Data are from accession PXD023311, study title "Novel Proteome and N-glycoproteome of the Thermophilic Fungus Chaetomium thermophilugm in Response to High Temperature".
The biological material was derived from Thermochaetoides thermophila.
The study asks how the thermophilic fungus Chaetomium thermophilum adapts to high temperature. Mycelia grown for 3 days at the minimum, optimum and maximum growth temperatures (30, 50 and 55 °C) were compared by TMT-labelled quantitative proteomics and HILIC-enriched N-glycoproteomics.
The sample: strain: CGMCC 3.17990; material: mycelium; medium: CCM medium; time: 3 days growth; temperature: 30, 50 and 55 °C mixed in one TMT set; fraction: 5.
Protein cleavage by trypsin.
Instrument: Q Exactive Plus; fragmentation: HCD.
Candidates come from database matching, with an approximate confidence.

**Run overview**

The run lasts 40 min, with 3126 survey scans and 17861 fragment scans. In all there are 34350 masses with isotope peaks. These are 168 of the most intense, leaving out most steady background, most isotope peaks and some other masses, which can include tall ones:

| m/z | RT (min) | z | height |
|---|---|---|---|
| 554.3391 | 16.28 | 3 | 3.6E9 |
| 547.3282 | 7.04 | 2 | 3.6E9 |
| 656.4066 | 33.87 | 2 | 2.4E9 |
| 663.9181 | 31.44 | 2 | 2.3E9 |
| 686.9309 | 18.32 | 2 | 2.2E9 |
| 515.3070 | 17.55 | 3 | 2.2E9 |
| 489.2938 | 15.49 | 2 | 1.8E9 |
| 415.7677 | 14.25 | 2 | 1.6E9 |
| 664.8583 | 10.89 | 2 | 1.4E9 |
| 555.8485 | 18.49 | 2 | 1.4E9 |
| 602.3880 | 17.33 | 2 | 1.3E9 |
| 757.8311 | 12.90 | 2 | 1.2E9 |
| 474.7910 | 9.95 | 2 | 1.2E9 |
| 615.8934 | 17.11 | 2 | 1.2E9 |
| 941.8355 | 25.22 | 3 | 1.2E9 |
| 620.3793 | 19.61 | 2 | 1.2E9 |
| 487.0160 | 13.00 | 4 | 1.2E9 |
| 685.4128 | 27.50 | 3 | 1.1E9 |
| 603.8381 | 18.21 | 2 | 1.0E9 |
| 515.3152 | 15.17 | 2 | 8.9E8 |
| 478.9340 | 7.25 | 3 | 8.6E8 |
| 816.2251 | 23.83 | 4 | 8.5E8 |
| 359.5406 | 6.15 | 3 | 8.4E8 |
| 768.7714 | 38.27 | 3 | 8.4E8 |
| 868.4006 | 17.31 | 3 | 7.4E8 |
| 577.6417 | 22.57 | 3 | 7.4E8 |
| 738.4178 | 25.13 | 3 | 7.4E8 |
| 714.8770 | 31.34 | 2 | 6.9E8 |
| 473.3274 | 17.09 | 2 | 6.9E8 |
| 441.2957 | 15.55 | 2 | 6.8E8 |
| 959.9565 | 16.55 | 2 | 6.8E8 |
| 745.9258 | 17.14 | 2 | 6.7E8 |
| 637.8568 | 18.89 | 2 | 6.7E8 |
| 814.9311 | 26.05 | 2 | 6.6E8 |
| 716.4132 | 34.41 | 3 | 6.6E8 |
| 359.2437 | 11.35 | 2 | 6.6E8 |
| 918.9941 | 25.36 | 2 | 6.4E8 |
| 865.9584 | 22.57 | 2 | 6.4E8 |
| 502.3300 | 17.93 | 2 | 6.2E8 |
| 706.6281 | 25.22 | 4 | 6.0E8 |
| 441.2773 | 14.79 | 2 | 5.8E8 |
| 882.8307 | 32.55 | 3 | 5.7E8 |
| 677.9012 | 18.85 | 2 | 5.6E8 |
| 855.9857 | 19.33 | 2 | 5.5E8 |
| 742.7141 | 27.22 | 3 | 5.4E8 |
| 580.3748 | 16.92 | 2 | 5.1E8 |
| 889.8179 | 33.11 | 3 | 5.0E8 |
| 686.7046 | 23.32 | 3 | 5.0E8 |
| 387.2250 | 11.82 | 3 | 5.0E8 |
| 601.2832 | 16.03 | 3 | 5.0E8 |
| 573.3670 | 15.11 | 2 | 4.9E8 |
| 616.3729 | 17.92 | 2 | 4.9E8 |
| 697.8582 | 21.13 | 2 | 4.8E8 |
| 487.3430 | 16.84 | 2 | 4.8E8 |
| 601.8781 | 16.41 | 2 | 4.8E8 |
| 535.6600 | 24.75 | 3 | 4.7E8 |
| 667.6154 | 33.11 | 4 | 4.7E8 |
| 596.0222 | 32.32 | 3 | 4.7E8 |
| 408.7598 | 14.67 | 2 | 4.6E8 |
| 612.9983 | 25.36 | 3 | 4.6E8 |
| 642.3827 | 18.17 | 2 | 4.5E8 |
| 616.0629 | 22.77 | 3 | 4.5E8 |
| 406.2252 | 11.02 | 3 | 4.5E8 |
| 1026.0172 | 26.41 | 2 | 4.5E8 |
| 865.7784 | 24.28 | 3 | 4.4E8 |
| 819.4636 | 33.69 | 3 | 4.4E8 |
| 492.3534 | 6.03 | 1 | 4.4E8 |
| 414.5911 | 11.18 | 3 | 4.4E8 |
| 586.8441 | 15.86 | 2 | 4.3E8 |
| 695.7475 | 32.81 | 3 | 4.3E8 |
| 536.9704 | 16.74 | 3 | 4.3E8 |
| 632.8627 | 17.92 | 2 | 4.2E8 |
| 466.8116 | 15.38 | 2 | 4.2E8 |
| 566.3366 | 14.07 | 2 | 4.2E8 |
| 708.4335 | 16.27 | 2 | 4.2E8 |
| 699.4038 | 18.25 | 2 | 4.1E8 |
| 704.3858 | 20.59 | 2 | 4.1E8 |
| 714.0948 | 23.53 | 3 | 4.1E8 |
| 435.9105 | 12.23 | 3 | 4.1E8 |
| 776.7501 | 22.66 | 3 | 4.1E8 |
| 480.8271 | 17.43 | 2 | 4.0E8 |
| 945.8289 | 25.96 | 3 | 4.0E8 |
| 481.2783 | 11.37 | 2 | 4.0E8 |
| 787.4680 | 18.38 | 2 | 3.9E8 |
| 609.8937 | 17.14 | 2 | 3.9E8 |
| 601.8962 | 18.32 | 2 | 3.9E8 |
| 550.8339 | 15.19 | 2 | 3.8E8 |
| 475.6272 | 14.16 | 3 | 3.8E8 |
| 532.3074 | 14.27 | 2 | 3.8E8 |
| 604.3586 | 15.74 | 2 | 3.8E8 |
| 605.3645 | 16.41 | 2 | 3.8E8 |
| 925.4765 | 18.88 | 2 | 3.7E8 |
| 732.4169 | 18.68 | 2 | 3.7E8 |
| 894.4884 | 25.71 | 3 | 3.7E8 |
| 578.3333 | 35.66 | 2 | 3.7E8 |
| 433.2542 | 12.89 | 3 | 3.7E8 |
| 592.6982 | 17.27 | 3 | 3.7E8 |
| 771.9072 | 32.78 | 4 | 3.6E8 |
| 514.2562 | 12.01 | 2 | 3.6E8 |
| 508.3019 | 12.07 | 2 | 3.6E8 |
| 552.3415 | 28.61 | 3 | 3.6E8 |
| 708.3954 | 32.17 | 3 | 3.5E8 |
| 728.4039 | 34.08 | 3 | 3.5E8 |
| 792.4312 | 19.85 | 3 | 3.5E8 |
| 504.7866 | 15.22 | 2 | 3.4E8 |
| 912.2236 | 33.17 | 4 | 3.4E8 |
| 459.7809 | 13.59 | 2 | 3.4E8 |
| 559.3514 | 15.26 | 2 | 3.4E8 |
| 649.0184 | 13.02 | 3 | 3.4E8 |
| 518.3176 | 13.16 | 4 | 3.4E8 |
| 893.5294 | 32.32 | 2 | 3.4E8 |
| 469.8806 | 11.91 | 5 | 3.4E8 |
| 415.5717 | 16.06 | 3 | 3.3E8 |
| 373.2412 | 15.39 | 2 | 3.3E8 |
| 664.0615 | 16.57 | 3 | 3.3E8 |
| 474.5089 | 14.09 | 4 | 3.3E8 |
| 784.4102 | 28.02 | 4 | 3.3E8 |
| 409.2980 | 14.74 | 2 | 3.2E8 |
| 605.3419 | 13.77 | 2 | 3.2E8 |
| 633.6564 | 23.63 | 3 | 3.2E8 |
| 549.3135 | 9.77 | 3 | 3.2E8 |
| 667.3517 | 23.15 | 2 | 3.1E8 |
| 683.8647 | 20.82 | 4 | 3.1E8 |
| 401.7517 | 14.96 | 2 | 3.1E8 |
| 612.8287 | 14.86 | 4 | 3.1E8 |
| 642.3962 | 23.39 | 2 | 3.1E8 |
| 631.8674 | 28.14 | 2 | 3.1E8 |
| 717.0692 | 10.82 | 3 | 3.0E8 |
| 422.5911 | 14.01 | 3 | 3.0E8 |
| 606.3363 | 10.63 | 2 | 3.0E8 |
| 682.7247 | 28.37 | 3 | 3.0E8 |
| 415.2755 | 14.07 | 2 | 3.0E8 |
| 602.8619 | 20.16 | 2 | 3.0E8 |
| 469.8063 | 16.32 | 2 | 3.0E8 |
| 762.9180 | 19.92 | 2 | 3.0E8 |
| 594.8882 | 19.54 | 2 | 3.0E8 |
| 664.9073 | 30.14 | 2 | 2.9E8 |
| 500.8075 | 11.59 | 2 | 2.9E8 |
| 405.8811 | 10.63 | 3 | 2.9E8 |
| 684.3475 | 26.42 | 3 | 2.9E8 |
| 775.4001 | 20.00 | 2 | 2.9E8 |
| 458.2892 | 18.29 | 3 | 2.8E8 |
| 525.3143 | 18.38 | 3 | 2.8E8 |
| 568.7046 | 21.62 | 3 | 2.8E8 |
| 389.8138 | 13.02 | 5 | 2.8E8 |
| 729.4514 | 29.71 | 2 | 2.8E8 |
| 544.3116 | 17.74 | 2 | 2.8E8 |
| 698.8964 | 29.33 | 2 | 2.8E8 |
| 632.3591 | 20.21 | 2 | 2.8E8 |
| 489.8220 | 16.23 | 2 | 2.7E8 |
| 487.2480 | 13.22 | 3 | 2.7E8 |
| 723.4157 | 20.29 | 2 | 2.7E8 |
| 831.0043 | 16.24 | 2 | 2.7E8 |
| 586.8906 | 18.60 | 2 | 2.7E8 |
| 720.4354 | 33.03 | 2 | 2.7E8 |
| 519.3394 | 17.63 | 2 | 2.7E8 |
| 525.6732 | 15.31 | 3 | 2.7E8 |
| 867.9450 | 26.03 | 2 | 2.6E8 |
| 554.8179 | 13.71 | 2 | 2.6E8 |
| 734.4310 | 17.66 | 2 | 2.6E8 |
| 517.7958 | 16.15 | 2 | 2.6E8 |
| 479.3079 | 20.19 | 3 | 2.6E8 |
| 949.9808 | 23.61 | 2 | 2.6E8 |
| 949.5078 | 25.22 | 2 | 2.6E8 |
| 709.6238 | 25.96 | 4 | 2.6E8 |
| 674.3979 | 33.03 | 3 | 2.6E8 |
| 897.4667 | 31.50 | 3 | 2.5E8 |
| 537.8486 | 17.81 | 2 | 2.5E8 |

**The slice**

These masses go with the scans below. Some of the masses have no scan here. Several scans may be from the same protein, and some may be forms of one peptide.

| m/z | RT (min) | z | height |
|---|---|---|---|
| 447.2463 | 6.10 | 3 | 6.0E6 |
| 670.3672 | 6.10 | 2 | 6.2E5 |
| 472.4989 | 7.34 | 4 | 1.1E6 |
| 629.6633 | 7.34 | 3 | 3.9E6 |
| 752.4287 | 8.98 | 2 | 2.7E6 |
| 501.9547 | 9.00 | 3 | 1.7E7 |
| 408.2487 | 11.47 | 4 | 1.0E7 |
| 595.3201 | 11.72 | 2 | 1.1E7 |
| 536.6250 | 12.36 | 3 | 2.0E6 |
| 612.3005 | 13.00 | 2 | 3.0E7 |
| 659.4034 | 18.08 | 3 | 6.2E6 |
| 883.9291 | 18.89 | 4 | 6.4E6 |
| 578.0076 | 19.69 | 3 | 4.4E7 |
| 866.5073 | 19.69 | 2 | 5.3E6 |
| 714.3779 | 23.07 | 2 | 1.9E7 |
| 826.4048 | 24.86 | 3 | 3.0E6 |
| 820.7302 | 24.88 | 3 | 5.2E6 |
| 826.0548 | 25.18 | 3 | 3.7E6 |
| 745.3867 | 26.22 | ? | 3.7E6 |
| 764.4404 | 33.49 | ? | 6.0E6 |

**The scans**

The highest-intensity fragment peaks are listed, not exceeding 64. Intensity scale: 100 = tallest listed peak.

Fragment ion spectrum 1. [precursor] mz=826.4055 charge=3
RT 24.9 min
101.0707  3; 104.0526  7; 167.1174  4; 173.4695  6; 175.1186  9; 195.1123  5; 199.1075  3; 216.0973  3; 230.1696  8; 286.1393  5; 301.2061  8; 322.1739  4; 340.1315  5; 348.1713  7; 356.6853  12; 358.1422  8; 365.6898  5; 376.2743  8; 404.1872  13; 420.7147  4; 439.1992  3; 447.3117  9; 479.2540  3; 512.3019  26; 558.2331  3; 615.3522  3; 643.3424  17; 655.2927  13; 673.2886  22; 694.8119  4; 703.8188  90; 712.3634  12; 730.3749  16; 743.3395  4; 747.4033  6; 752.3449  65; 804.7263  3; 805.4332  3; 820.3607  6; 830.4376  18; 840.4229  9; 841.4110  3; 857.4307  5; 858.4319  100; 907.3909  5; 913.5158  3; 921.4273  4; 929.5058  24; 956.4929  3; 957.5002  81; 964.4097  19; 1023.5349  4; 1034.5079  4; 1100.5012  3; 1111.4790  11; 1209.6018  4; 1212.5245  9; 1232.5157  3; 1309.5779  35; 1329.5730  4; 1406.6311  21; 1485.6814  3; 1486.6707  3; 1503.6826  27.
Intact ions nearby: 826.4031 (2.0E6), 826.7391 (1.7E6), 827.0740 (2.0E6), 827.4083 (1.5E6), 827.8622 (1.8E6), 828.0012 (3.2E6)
Peak assignments: 175.1186 -> y1 +R; 404.1872 -> y3 +ND; 673.2886 -> y6 +PGD; 820.3607 -> y7 +F; 907.3909 -> y8 +S; 964.4097 -> y9 +G; 1111.4790 -> y10 +F; 1212.5245 -> y11 +T; 1309.5779 -> y12 +P; 655.2927 -> y12^2; 1406.6311 -> y13 +P; 703.8188 -> y13^2; 301.2061 -> b1 +[TMT6plex]-A; 512.3019 -> b3 +PN; 643.3424 -> b4 +M; 730.3749 -> b5 +S; 858.4319 -> b6 +Q; 957.5002 -> b7 +V; 694.8119 -> y13-18^2; 712.3634 -> b5-18; 840.4229 -> b6-18; 841.4110 -> b6-17; 830.4376 -> a6; 929.5058 -> a7; 167.1174 -> PP-28 internal; 195.1123 -> PP internal; 199.1075 -> PT internal; 216.0973 -> SQ internal; 439.1992 -> FGSF internal; 558.2331 -> PNMSQ internal; 101.0707 -> imm(Q); 104.0526 -> imm(M); 230.1696 -> tag ion
Potential peptides: {"[TMT6plex]-APNMSQVP[Oxidation]PPTFGSFPGDNDR with an M+1 precursor": 0.90}
Protein: MIF4G domain-containing protein (CTHT_0071550, G0SFP0, Chaetomium thermophilum)

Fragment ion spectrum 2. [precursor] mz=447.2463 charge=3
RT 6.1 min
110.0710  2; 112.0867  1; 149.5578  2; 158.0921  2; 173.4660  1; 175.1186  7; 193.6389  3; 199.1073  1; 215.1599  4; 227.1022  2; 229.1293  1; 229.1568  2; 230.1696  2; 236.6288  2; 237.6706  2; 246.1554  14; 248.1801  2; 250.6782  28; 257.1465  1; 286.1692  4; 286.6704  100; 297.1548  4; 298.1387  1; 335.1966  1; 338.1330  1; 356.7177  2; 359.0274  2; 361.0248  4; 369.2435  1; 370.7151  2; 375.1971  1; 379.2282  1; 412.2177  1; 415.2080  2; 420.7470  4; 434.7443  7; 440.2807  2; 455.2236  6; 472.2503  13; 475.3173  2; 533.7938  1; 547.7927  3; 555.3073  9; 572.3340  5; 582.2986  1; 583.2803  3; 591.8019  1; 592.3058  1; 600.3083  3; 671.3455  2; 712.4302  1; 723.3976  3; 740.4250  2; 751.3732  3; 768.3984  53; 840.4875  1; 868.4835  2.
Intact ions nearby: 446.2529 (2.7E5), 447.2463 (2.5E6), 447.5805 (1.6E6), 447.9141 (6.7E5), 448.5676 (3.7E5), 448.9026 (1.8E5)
Peak assignments: 175.1186 -> y1 +R; 246.1554 -> y2 +A; 375.1971 -> y3 +E; 472.2503 -> y4 +P; 236.6288 -> y4^2; 600.3083 -> y5 +Q; 671.3455 -> y6 +A; 768.3984 -> y7 +P; 193.6389 -> b1^2 +[TMT6plex]-R; 229.1568 -> b2^2 +A; 572.3340 -> b3 +D; 286.6704 -> b3^2; 335.1966 -> b4^2 +P; 740.4250 -> b5 +A; 370.7151 -> b5^2; 868.4835 -> b6 +Q; 434.7443 -> b6^2; 547.7927 -> b8^2 +PE; 158.0921 -> y1-17; 229.1293 -> y2-17; 455.2236 -> y4-17; 582.2986 -> y5-18; 583.2803 -> y5-17; 751.3732 -> y7-17; 440.2807 -> b2-17; 555.3073 -> b3-17; 723.3976 -> b5-17; 712.4302 -> a5; 840.4875 -> a6; 199.1073 -> PE-28 internal; 227.1022 -> PE internal; 297.1548 -> PAQ internal; 298.1387 -> PEA internal; 112.0867 -> imm(R-17); 230.1696 -> tag ion
Potential peptides: {"[TMT6plex]-RADPAQPEAR": 0.99}
Protein: Uncharacterized protein (CTHT_0026470, G0S6J8, Chaetomium thermophilum)

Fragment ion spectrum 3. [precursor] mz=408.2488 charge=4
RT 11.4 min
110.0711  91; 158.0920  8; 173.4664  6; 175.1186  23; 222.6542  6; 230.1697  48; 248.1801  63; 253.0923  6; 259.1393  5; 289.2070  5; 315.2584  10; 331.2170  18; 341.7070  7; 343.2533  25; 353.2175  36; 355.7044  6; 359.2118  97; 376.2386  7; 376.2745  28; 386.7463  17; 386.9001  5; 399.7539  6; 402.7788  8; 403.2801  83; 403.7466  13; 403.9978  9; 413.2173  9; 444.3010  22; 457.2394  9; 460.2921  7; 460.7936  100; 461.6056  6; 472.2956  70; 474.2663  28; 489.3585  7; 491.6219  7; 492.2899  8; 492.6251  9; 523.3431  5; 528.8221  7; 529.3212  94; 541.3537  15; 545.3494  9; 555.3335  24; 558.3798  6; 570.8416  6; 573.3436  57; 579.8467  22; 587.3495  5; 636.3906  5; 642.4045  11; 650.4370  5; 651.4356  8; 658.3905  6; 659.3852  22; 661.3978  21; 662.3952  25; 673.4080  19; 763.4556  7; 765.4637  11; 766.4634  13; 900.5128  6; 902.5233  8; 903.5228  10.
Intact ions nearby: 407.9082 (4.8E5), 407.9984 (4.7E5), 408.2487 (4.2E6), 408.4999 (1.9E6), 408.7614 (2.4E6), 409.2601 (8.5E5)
Peak assignments: -
Potential peptides: none found

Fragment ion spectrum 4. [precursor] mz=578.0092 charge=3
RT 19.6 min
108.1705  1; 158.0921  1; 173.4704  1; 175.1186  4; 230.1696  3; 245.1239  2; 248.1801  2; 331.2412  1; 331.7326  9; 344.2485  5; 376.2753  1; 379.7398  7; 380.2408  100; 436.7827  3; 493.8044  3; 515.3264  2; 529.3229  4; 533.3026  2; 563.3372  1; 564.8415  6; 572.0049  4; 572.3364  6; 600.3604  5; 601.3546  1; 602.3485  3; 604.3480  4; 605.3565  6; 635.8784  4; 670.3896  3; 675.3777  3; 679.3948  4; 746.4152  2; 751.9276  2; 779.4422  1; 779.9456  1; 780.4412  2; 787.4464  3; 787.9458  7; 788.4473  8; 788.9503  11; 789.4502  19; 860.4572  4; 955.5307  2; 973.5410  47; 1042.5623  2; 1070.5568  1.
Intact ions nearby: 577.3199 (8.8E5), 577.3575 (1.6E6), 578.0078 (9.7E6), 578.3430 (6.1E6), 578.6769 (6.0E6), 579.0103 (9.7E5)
Peak assignments: 175.1186 -> y1 +R; 533.3026 -> y5; 675.3777 -> y7 +AA; 746.4152 -> y8 +A; 860.4572 -> y9 +N; 973.5410 -> y10 +L; 380.2408 -> b3^2 +[TMT6plex]-K[TMT6plex]GN[Deamidated]; 436.7827 -> b4^2 +L; 493.8044 -> b5^2 +N; 529.3229 -> b6^2 +A; 564.8415 -> b7^2 +A; 600.3604 -> b8^2 +A; 635.8784 -> b9^2 +A; 679.3948 -> b10^2 +S; 158.0921 -> y1-17; 245.1239 -> y2-17; 955.5307 -> y10-18; 1070.5568 -> y11-18; 670.3896 -> b10-18^2; 572.0049 -> precursor-18^3; 572.3364 -> precursor-17^3; 230.1696 -> tag ion
Potential peptides: {"[TMT6plex]-K[TMT6plex]GN[Deamidated]LNAAAASLSR": 0.98}
Protein: Putative transporter protein (CTHT_0019260, G0S312, Chaetomium thermophilum)

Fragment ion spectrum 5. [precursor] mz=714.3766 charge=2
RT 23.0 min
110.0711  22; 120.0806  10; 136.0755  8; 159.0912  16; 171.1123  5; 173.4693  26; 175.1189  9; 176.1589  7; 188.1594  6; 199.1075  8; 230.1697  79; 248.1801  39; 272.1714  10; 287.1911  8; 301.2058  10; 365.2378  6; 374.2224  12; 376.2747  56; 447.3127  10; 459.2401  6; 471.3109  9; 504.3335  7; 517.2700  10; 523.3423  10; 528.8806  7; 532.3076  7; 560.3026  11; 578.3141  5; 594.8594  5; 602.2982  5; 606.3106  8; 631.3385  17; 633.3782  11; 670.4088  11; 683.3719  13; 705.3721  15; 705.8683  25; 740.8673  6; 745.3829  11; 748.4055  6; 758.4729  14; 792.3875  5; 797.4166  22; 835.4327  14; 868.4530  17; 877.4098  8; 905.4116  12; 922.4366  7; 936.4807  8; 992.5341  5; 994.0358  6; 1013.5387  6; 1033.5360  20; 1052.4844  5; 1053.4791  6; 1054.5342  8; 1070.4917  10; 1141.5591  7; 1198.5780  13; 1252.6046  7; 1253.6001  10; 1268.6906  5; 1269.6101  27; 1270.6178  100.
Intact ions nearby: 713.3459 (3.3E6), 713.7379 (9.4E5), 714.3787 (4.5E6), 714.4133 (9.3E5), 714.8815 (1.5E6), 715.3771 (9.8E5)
Peak assignments: 376.2747 -> y1 +K[TMT6plex]; 523.3423 -> y2 +F; 683.3719 -> y3 +C[Carbamidomethyl]; 797.4166 -> y4 +N; 868.4530 -> y5 +A; 1054.5342 -> y6 +W; 1141.5591 -> y7 +S; 287.1911 -> b1 +[TMT6plex]-G; 374.2224 -> b2 +S; 560.3026 -> b3 +W; 631.3385 -> b4 +A; 745.3829 -> b5 +N; 905.4116 -> b6 +C[Carbamidomethyl]; 1052.4844 -> b7 +F; 532.3076 -> a3; 705.3721 -> precursor-18^2; 705.8683 -> precursor-17^2; 120.0806 -> imm(F); 159.0912 -> imm(W); 230.1697 -> tag ion; 1053.4791 -> b7 13C
Potential peptides: {"[TMT6plex]-GSWANC[Carbamidomethyl]FK[TMT6plex]": 0.99}
Protein: Putative transporter protein (CTHT_0019260, G0S312, Chaetomium thermophilum)

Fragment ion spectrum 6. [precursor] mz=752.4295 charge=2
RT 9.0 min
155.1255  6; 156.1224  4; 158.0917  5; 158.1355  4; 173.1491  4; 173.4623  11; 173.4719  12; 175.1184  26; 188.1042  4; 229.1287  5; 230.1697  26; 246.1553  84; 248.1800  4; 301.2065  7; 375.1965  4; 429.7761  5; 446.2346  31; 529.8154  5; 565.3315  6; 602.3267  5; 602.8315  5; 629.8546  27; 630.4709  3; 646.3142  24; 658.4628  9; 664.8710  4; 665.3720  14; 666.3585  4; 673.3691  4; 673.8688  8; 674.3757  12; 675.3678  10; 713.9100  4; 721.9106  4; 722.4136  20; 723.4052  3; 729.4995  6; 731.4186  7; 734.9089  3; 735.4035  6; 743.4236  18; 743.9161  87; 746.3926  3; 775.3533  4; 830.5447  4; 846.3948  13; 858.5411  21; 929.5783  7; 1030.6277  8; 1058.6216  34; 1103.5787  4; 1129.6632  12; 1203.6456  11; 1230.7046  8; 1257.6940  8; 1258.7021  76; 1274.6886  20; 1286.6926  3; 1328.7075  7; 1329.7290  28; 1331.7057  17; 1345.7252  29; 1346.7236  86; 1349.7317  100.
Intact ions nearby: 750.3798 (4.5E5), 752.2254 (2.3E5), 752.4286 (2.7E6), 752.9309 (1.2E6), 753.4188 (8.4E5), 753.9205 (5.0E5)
Peak assignments: 175.1184 -> y1 +R; 246.1553 -> y2 +A; 375.1965 -> y3 +E; 446.2346 -> y4 +A; 646.3142 -> y6 +AE; 775.3533 -> y7 +E; 846.3948 -> y8 +A; 1203.6456 -> y9 +K[TMT6plex]; 602.3267 -> y9^2; 301.2065 -> b1 +[TMT6plex]-A; 658.4628 -> b2 +K[TMT6plex]; 729.4995 -> b3 +A; 858.5411 -> b4 +E; 929.5783 -> b5 +A; 1058.6216 -> b6 +E; 529.8154 -> b6^2; 1129.6632 -> b7 +A; 565.3315 -> b7^2; 1258.7021 -> b8 +E; 629.8546 -> b8^2; 1329.7290 -> b9 +A; 665.3720 -> b9^2; 158.0917 -> y1-17; 229.1287 -> y2-17; 630.4709 -> a2; 830.5447 -> a4; 1030.6277 -> a6; 1230.7046 -> a8; 743.4236 -> precursor-18^2; 743.9161 -> precursor-17^2; 230.1697 -> tag ion; 602.8315 -> y9^2 13C
Potential peptides: {"[TMT6plex]-AK[TMT6plex]AEAEAEAR": 0.99}
Protein: MIF4G domain-containing protein (CTHT_0071550, G0SFP0, Chaetomium thermophilum)

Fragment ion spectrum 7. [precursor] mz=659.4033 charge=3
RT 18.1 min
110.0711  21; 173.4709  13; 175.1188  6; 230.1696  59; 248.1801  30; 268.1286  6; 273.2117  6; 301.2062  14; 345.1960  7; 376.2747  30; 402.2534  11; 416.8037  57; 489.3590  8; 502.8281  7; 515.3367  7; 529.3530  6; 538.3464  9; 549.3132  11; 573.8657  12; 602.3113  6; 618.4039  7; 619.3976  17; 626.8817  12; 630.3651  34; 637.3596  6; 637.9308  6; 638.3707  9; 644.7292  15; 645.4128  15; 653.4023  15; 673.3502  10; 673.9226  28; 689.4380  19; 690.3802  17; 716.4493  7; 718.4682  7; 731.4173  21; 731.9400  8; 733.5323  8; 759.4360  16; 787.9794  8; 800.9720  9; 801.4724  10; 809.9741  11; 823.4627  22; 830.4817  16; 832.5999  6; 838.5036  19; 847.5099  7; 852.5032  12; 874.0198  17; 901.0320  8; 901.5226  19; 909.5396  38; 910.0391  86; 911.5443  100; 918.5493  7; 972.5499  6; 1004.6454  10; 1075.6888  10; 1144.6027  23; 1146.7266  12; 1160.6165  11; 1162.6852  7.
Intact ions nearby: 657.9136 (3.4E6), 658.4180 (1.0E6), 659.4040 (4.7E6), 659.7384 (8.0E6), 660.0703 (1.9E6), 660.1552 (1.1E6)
Peak assignments: 376.2747 -> y1 +K[TMT6plex]; 733.5323 -> y2 +K[TMT6plex]; 832.5999 -> y3 +V; 416.8037 -> y3^2; 1004.6454 -> y5 +GD; 502.8281 -> y5^2; 1075.6888 -> y6 +A; 538.3464 -> y6^2; 1146.7266 -> y7 +A; 573.8657 -> y7^2; 673.9226 -> y9^2 +TV; 787.9794 -> y11^2 +LD; 838.5036 -> y12^2 +T; 301.2062 -> b1 +[TMT6plex]-A; 402.2534 -> b2 +T; 515.3367 -> b3 +L; 630.3651 -> b4 +D; 731.4173 -> b5 +T; 830.4817 -> b6 +V; 901.5226 -> b7 +A; 972.5499 -> b8 +A; 1144.6027 -> b10 +GD; 800.9720 -> b12^2 +VK[TMT6plex]; 273.2117 -> a1; 653.4023 -> precursor-18^3; 230.1696 -> tag ion; 801.4724 -> b12^2 13C
Potential peptides: {"[TMT6plex]-ATLDTVAAGDVK[TMT6plex]K[TMT6plex]": 0.99}
Protein: MIF4G domain-containing protein (CTHT_0071550, G0SFP0, Chaetomium thermophilum)

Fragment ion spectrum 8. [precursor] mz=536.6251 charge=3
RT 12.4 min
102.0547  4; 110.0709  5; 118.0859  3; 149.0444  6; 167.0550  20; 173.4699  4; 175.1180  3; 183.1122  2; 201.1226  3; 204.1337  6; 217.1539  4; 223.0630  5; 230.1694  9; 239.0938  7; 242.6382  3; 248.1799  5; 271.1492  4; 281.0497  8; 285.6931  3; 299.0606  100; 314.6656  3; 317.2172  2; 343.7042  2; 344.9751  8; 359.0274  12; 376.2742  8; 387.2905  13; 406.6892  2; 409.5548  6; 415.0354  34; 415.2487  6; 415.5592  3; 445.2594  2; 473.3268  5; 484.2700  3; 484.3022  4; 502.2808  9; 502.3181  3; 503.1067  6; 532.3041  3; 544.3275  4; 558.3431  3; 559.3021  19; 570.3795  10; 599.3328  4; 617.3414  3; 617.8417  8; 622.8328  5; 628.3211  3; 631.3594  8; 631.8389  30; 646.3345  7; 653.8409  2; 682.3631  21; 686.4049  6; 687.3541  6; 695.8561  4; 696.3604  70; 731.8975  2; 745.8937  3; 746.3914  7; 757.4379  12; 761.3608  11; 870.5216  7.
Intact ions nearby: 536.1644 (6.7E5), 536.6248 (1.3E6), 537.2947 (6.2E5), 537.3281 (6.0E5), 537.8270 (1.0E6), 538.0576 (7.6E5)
Peak assignments: 118.0859 -> y1 +V; 217.1539 -> y2 +V; 415.2487 -> b3 +[TMT6plex]-GAG; 502.2808 -> b4 +S; 559.3021 -> b5 +G; 646.3345 -> b6 +S; 631.8389 -> b9^2 +D[Carbamidomethyl]SK[TMT6plex]; 696.3604 -> b10^2 +E; 745.8937 -> b11^2 +V; 484.2700 -> b4-18; 628.3211 -> b6-18; 622.8328 -> b9-18^2; 687.3541 -> b10-18^2; 599.3328 -> D[Carbamidomethyl]SK[TMT6plex]-18 internal; 617.3414 -> D[Carbamidomethyl]SK[TMT6plex] internal; 746.3914 -> D[Carbamidomethyl]SK[TMT6plex]E internal; 102.0547 -> imm(E); 230.1694 -> tag ion
Potential peptides: {"[TMT6plex]-GAGSGSD[Carbamidomethyl]SK[TMT6plex]EVV": 0.40, "[TMT6plex]-GAGSGSDSK[TMT6plex]E[Carbamidomethyl]VV": 0.25, "other": 0.35}
Same sequence; the site is what is uncertain.
Protein: Putative transporter protein (CTHT_0019260, G0S312, Chaetomium thermophilum), if the peptide is right

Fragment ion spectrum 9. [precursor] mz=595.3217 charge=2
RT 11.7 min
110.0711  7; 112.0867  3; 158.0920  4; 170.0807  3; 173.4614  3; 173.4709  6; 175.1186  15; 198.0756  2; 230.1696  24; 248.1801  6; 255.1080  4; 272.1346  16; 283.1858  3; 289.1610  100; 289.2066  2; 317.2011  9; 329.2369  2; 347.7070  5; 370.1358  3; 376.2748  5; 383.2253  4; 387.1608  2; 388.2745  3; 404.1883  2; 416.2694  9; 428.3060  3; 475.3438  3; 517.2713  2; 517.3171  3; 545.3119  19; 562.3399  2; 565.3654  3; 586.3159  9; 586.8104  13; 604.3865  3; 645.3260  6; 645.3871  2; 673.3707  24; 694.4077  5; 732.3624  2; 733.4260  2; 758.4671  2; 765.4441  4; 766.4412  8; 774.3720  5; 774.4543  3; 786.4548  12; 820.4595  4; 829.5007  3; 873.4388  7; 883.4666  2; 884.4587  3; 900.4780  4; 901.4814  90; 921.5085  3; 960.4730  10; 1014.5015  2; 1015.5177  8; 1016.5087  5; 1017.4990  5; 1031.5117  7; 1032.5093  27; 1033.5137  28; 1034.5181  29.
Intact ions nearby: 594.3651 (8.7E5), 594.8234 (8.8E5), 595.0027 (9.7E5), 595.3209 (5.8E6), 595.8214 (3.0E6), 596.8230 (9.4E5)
Peak assignments: 175.1186 -> y1 +R; 289.1610 -> y2 +N; 404.1883 -> y3 +D; 517.2713 -> y4 +L; 645.3260 -> y5 +Q; 774.3720 -> y6 +E; 873.4388 -> y7 +V; 317.2011 -> b1 +[TMT6plex]-S; 416.2694 -> b2 +V; 545.3119 -> b3 +E; 673.3707 -> b4 +Q; 786.4548 -> b5 +L; 901.4814 -> b6 +D; 1015.5177 -> b7 +N; 158.0920 -> y1-17; 272.1346 -> y2-17; 387.1608 -> y3-17; 883.4666 -> b6-18; 884.4587 -> b6-17; 289.2066 -> a1; 388.2745 -> a2; 517.3171 -> a3; 586.3159 -> precursor-18^2; 586.8104 -> precursor-17^2; 112.0867 -> imm(R-17); 230.1696 -> tag ion
Potential peptides: {"[TMT6plex]-SVEQLDNR": 0.99}
Protein: Transmembrane GTPase-like protein (CTHT_0026580, G0S6K9, Chaetomium thermophilum)

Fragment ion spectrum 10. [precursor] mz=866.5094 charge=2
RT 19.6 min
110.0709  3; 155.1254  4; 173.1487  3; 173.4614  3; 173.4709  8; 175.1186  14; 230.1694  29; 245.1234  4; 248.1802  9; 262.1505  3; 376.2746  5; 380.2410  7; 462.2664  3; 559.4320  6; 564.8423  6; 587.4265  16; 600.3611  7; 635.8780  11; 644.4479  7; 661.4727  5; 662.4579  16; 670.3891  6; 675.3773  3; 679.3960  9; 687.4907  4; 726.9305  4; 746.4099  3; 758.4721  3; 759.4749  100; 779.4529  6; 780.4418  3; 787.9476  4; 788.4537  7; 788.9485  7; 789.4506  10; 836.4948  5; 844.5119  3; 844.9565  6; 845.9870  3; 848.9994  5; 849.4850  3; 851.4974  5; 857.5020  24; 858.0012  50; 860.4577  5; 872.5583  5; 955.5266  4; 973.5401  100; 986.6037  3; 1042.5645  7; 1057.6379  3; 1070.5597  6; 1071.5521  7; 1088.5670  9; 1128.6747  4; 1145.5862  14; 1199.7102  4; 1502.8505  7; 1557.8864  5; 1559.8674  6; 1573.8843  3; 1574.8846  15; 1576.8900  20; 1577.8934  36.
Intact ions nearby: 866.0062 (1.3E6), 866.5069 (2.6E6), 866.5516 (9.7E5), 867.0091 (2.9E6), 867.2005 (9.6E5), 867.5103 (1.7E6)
The same neutral mass as scan 4, at another charge and at about the same time. Recurring here: that scan's b8^2, b9^2, b10^2, y1, y7, y8, y9 and y10.
Peak assignments: 175.1186 -> y1 +R; 262.1505 -> y2 +S; 462.2664 -> y4 +SL; 675.3773 -> y7 +AAA; 746.4099 -> y8 +A; 860.4577 -> y9 +N; 973.5401 -> y10 +L; 1088.5670 -> y11 +N[Deamidated]; 1145.5862 -> y12 +G; 587.4265 -> b1 +[TMT6plex]-K[TMT6plex]; 644.4479 -> b2 +G; 759.4749 -> b3 +N[Deamidated]; 872.5583 -> b4 +L; 986.6037 -> b5 +N; 1057.6379 -> b6 +A; 1128.6747 -> b7 +A; 564.8423 -> b7^2; 1199.7102 -> b8 +A; 600.3611 -> b8^2; 635.8780 -> b9^2 +A; 679.3960 -> b10^2 +S; 1557.8864 -> b12 +LS; 779.4529 -> b12^2; 245.1234 -> y2-17; 955.5266 -> y10-18; 1070.5597 -> y11-18; 670.3891 -> b10-18^2; 726.9305 -> b11-18^2; 559.4320 -> a1; 857.5020 -> precursor-18^2; 858.0012 -> precursor-17^2; 230.1694 -> tag ion
Potential peptides: {"[TMT6plex]-K[TMT6plex]GN[Deamidated]LNAAAASLSR": 0.99}
Protein: Putative transporter protein (CTHT_0019260, G0S312, Chaetomium thermophilum)

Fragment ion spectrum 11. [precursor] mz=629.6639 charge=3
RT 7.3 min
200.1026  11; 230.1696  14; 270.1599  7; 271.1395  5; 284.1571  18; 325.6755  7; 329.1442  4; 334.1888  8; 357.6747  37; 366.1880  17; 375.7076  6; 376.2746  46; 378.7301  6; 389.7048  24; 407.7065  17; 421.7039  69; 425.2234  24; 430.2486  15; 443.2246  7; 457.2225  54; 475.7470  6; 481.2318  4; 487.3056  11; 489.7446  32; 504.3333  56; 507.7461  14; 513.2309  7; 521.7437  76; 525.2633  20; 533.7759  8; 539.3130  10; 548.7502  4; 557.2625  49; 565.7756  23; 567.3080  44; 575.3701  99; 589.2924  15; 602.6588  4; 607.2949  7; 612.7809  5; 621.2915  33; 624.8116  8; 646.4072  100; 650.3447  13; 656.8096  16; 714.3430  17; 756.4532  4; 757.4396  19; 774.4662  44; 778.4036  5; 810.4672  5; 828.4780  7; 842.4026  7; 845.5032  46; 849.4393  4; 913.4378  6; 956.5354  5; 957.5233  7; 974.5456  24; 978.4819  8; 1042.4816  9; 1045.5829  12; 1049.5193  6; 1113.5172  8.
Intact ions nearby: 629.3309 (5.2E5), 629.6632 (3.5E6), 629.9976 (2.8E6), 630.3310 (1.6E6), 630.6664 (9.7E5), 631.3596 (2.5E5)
Peak assignments: 376.2746 -> y1 +K[TMT6plex]; 504.3333 -> y2 +Q; 575.3701 -> y3 +A; 646.4072 -> y4 +A; 774.4662 -> y5 +Q; 845.5032 -> y6 +A; 974.5456 -> y7 +E; 1045.5829 -> y8 +A; 430.2486 -> b2 +[TMT6plex]-AE; 567.3080 -> b3 +H; 284.1571 -> b3^2; 714.3430 -> b4 +M[Oxidation]; 357.6747 -> b4^2; 842.4026 -> b5 +Q; 421.7039 -> b5^2; 913.4378 -> b6 +A; 457.2225 -> b6^2; 1042.4816 -> b7 +E; 521.7437 -> b7^2; 1113.5172 -> b8 +A; 557.2625 -> b8^2; 621.2915 -> b9^2 +Q; 656.8096 -> b10^2 +A; 487.3056 -> y2-17; 757.4396 -> y5-17; 828.4780 -> y6-17; 956.5354 -> y7-18; 957.5233 -> y7-17; 650.3447 -> b4-64; 778.4036 -> b5-64; 849.4393 -> b6-64; 978.4819 -> b7-64; 513.2309 -> b7-17^2; 1049.5193 -> b8-64; 548.7502 -> b8-17^2; 612.7809 -> b9-17^2; 539.3130 -> a3; 200.1026 -> QA internal; 271.1395 -> AQA internal; 329.1442 -> QAE internal; 230.1696 -> tag ion
Potential peptides: {"[TMT6plex]-AEHM[Oxidation]QAEAQAAQK[TMT6plex]": 0.99}
Protein: MIF4G domain-containing protein (CTHT_0071550, G0SFP0, Chaetomium thermophilum)

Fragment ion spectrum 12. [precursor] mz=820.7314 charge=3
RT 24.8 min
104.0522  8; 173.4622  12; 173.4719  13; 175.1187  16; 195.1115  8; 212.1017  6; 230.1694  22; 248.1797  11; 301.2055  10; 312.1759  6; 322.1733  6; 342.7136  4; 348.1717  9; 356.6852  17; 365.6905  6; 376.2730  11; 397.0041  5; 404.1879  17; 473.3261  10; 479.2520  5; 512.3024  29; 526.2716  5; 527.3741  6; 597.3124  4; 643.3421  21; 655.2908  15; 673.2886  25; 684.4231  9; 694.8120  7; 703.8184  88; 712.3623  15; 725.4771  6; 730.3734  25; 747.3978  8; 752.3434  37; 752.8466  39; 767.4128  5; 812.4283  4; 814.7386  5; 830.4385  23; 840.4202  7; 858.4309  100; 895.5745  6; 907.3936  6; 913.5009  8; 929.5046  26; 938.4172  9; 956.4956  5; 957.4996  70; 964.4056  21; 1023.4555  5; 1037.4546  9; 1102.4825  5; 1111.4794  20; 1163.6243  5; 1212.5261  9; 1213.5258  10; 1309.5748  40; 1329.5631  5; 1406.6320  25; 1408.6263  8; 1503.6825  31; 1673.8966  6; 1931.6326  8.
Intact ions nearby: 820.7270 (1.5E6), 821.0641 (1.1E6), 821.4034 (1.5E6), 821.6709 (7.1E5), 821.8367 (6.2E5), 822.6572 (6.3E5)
Peak assignments: 175.1187 -> y1 +R; 404.1879 -> y3 +ND; 673.2886 -> y6 +PGD; 907.3936 -> y8 +SF; 964.4056 -> y9 +G; 1111.4794 -> y10 +F; 1212.5261 -> y11 +T; 1309.5748 -> y12 +P; 655.2908 -> y12^2; 1406.6320 -> y13 +P; 703.8184 -> y13^2; 1503.6825 -> y14 +P; 752.3434 -> y14^2; 301.2055 -> b1 +[TMT6plex]-A; 512.3024 -> b3 +PN; 643.3421 -> b4 +M; 730.3734 -> b5 +S; 858.4309 -> b6 +Q; 957.4996 -> b7 +V; 694.8120 -> y13-18^2; 1023.4555 -> y19-17^2; 712.3623 -> b5-18; 840.4202 -> b6-18; 830.4385 -> a6; 929.5046 -> a7; 195.1115 -> PP internal; 212.1017 -> PN internal; 104.0522 -> imm(M); 230.1694 -> tag ion; 752.8466 -> y14^2 13C; 1213.5258 -> y11 13C
Potential peptides: {"[TMT6plex]-APNMSQVPPPTFGSFPGDNDR": 0.99}
Protein: MIF4G domain-containing protein (CTHT_0071550, G0SFP0, Chaetomium thermophilum)

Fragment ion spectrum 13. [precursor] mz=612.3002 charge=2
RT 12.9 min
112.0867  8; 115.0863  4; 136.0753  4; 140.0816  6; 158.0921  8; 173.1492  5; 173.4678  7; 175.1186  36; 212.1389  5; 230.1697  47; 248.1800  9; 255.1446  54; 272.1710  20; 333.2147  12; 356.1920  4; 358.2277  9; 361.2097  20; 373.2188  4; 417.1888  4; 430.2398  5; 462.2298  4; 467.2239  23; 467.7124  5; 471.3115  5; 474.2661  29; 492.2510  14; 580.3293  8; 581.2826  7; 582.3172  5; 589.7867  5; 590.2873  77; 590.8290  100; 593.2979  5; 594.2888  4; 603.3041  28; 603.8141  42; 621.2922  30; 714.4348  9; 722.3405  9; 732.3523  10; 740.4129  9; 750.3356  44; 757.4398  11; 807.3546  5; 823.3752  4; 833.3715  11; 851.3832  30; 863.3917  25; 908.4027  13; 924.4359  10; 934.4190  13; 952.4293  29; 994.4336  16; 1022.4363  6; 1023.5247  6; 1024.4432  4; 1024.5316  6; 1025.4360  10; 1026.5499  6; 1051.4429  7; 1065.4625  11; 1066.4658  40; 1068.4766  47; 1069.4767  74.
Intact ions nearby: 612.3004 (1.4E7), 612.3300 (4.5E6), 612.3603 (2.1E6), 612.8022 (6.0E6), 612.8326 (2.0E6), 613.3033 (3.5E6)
Peak assignments: 175.1186 -> y1 +R; 272.1710 -> y2 +P; 373.2188 -> y3 +T; 474.2661 -> y4 +T; 603.3041 -> y5 +E; 732.3523 -> y6 +E; 863.3917 -> y7 +M; 361.2097 -> b1 +[TMT6plex]-M; 492.2510 -> b2 +M; 621.2922 -> b3 +E; 750.3356 -> b4 +E; 851.3832 -> b5 +T; 952.4293 -> b6 +T; 158.0921 -> y1-17; 255.1446 -> y2-17; 356.1920 -> y3-17; 833.3715 -> b5-18; 934.4190 -> b6-18; 333.2147 -> a1; 593.2979 -> a3; 722.3405 -> a4; 924.4359 -> a6; 112.0867 -> imm(R-17); 230.1697 -> tag ion
Potential peptides: {"[TMT6plex]-MMEETTPR": 0.99}
Protein: Putative transporter protein (CTHT_0019260, G0S312, Chaetomium thermophilum)

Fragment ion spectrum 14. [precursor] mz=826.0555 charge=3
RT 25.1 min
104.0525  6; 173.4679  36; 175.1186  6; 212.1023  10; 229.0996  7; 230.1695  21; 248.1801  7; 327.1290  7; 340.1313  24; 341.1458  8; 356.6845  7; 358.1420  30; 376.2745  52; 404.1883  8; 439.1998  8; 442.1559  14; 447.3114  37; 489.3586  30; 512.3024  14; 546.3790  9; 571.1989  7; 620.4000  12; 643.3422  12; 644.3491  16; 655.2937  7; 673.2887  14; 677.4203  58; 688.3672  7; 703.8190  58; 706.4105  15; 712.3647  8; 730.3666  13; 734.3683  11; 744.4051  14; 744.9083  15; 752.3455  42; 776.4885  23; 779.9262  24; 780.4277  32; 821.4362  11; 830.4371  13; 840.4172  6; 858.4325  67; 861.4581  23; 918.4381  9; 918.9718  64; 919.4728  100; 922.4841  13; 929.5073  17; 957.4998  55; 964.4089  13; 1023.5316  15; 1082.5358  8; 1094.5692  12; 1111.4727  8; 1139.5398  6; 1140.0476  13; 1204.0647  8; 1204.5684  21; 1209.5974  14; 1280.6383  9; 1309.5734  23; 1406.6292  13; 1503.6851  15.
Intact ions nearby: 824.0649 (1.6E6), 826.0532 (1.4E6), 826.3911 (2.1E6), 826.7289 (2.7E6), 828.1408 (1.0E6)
Relative to scan 12, this peptide measures about 15.97 Da heavier. The peaks in common include scan 12's y3, y6, y9, y10, y12, y12^2, y13 and y13^2.
Peak assignments: 175.1186 -> y1 +R; 404.1883 -> y3 +ND; 673.2887 -> y6 +PGD; 964.4089 -> y9 +GSF; 1111.4727 -> y10 +F; 1309.5734 -> y12 +PT; 655.2937 -> y12^2; 1406.6292 -> y13 +P; 703.8190 -> y13^2; 512.3024 -> b3 +[TMT6plex]-APN; 643.3422 -> b4 +M; 858.4325 -> b6 +SQ; 957.4998 -> b7 +V; 712.3647 -> b5-18; 840.4172 -> b6-18; 830.4371 -> a6; 929.5073 -> a7; 439.1998 -> FGSF internal; 104.0525 -> imm(M); 230.1695 -> tag ion
Potential peptides: {"[TMT6plex]-APNMSQVP[Oxidation]PPTFGSFPGDNDR": 0.90}
Protein: MIF4G domain-containing protein (CTHT_0071550, G0SFP0, Chaetomium thermophilum)

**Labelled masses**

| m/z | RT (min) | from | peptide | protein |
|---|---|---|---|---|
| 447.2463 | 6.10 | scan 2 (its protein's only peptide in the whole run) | [TMT6plex]-RADPAQPEAR | Uncharacterized protein (G0S6J8) (rests on one peptide) |
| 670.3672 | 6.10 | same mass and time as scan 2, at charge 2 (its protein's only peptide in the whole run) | [TMT6plex]-RADPAQPEAR | Uncharacterized protein (G0S6J8) (rests on one peptide) |
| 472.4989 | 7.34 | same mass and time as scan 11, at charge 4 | [TMT6plex]-AEHM[Oxidation]QAEAQAAQK[TMT6plex] | MIF4G domain-containing protein (G0SFP0) |
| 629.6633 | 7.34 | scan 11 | [TMT6plex]-AEHM[Oxidation]QAEAQAAQK[TMT6plex] | MIF4G domain-containing protein (G0SFP0) |
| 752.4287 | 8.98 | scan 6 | [TMT6plex]-AK[TMT6plex]AEAEAEAR | MIF4G domain-containing protein (G0SFP0) |
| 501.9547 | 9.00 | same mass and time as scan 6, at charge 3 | [TMT6plex]-AK[TMT6plex]AEAEAEAR | MIF4G domain-containing protein (G0SFP0) |
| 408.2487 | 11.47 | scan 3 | unknown | - |
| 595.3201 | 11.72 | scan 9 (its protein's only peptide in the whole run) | [TMT6plex]-SVEQLDNR | Transmembrane GTPase-like protein (G0S6K9) (rests on one peptide) |
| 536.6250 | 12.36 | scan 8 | [TMT6plex]-GAGSGSD[Carbamidomethyl]SK[TMT6plex]EVV (only a guess) | Putative transporter protein (G0S312), if the peptide is right |
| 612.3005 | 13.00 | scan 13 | [TMT6plex]-MMEETTPR | Putative transporter protein (G0S312) |
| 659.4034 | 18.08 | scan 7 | [TMT6plex]-ATLDTVAAGDVK[TMT6plex]K[TMT6plex] | MIF4G domain-containing protein (G0SFP0) |
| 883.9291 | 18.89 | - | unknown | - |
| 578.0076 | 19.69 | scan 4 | [TMT6plex]-K[TMT6plex]GN[Deamidated]LNAAAASLSR | Putative transporter protein (G0S312) |
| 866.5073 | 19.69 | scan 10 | [TMT6plex]-K[TMT6plex]GN[Deamidated]LNAAAASLSR | Putative transporter protein (G0S312) |
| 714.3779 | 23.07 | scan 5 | [TMT6plex]-GSWANC[Carbamidomethyl]FK[TMT6plex] | Putative transporter protein (G0S312) |
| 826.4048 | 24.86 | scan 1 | [TMT6plex]-APNMSQVP[Oxidation]PPTFGSFPGDNDR with an M+1 precursor | MIF4G domain-containing protein (G0SFP0) |
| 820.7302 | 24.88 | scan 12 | [TMT6plex]-APNMSQVPPPTFGSFPGDNDR | MIF4G domain-containing protein (G0SFP0) |
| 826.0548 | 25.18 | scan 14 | [TMT6plex]-APNMSQVP[Oxidation]PPTFGSFPGDNDR | MIF4G domain-containing protein (G0SFP0) |
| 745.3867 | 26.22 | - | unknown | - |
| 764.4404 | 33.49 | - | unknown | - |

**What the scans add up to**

- Scans 1, 6, 7, 11, 12 and 14: 4 peptides of MIF4G domain-containing protein (CTHT_0071550, G0SFP0, Chaetomium thermophilum). These scans cover residues 175-195, 746-755, 1447-1459 and 1595-1607 of its 1608 residues.
- Scans 4, 5, 10 and 13: 3 peptides of Putative transporter protein (CTHT_0019260, G0S312, Chaetomium thermophilum). These scans cover residues 358-370, 406-413 and 641-648 of its 680 residues. Scan 8 may belong here too.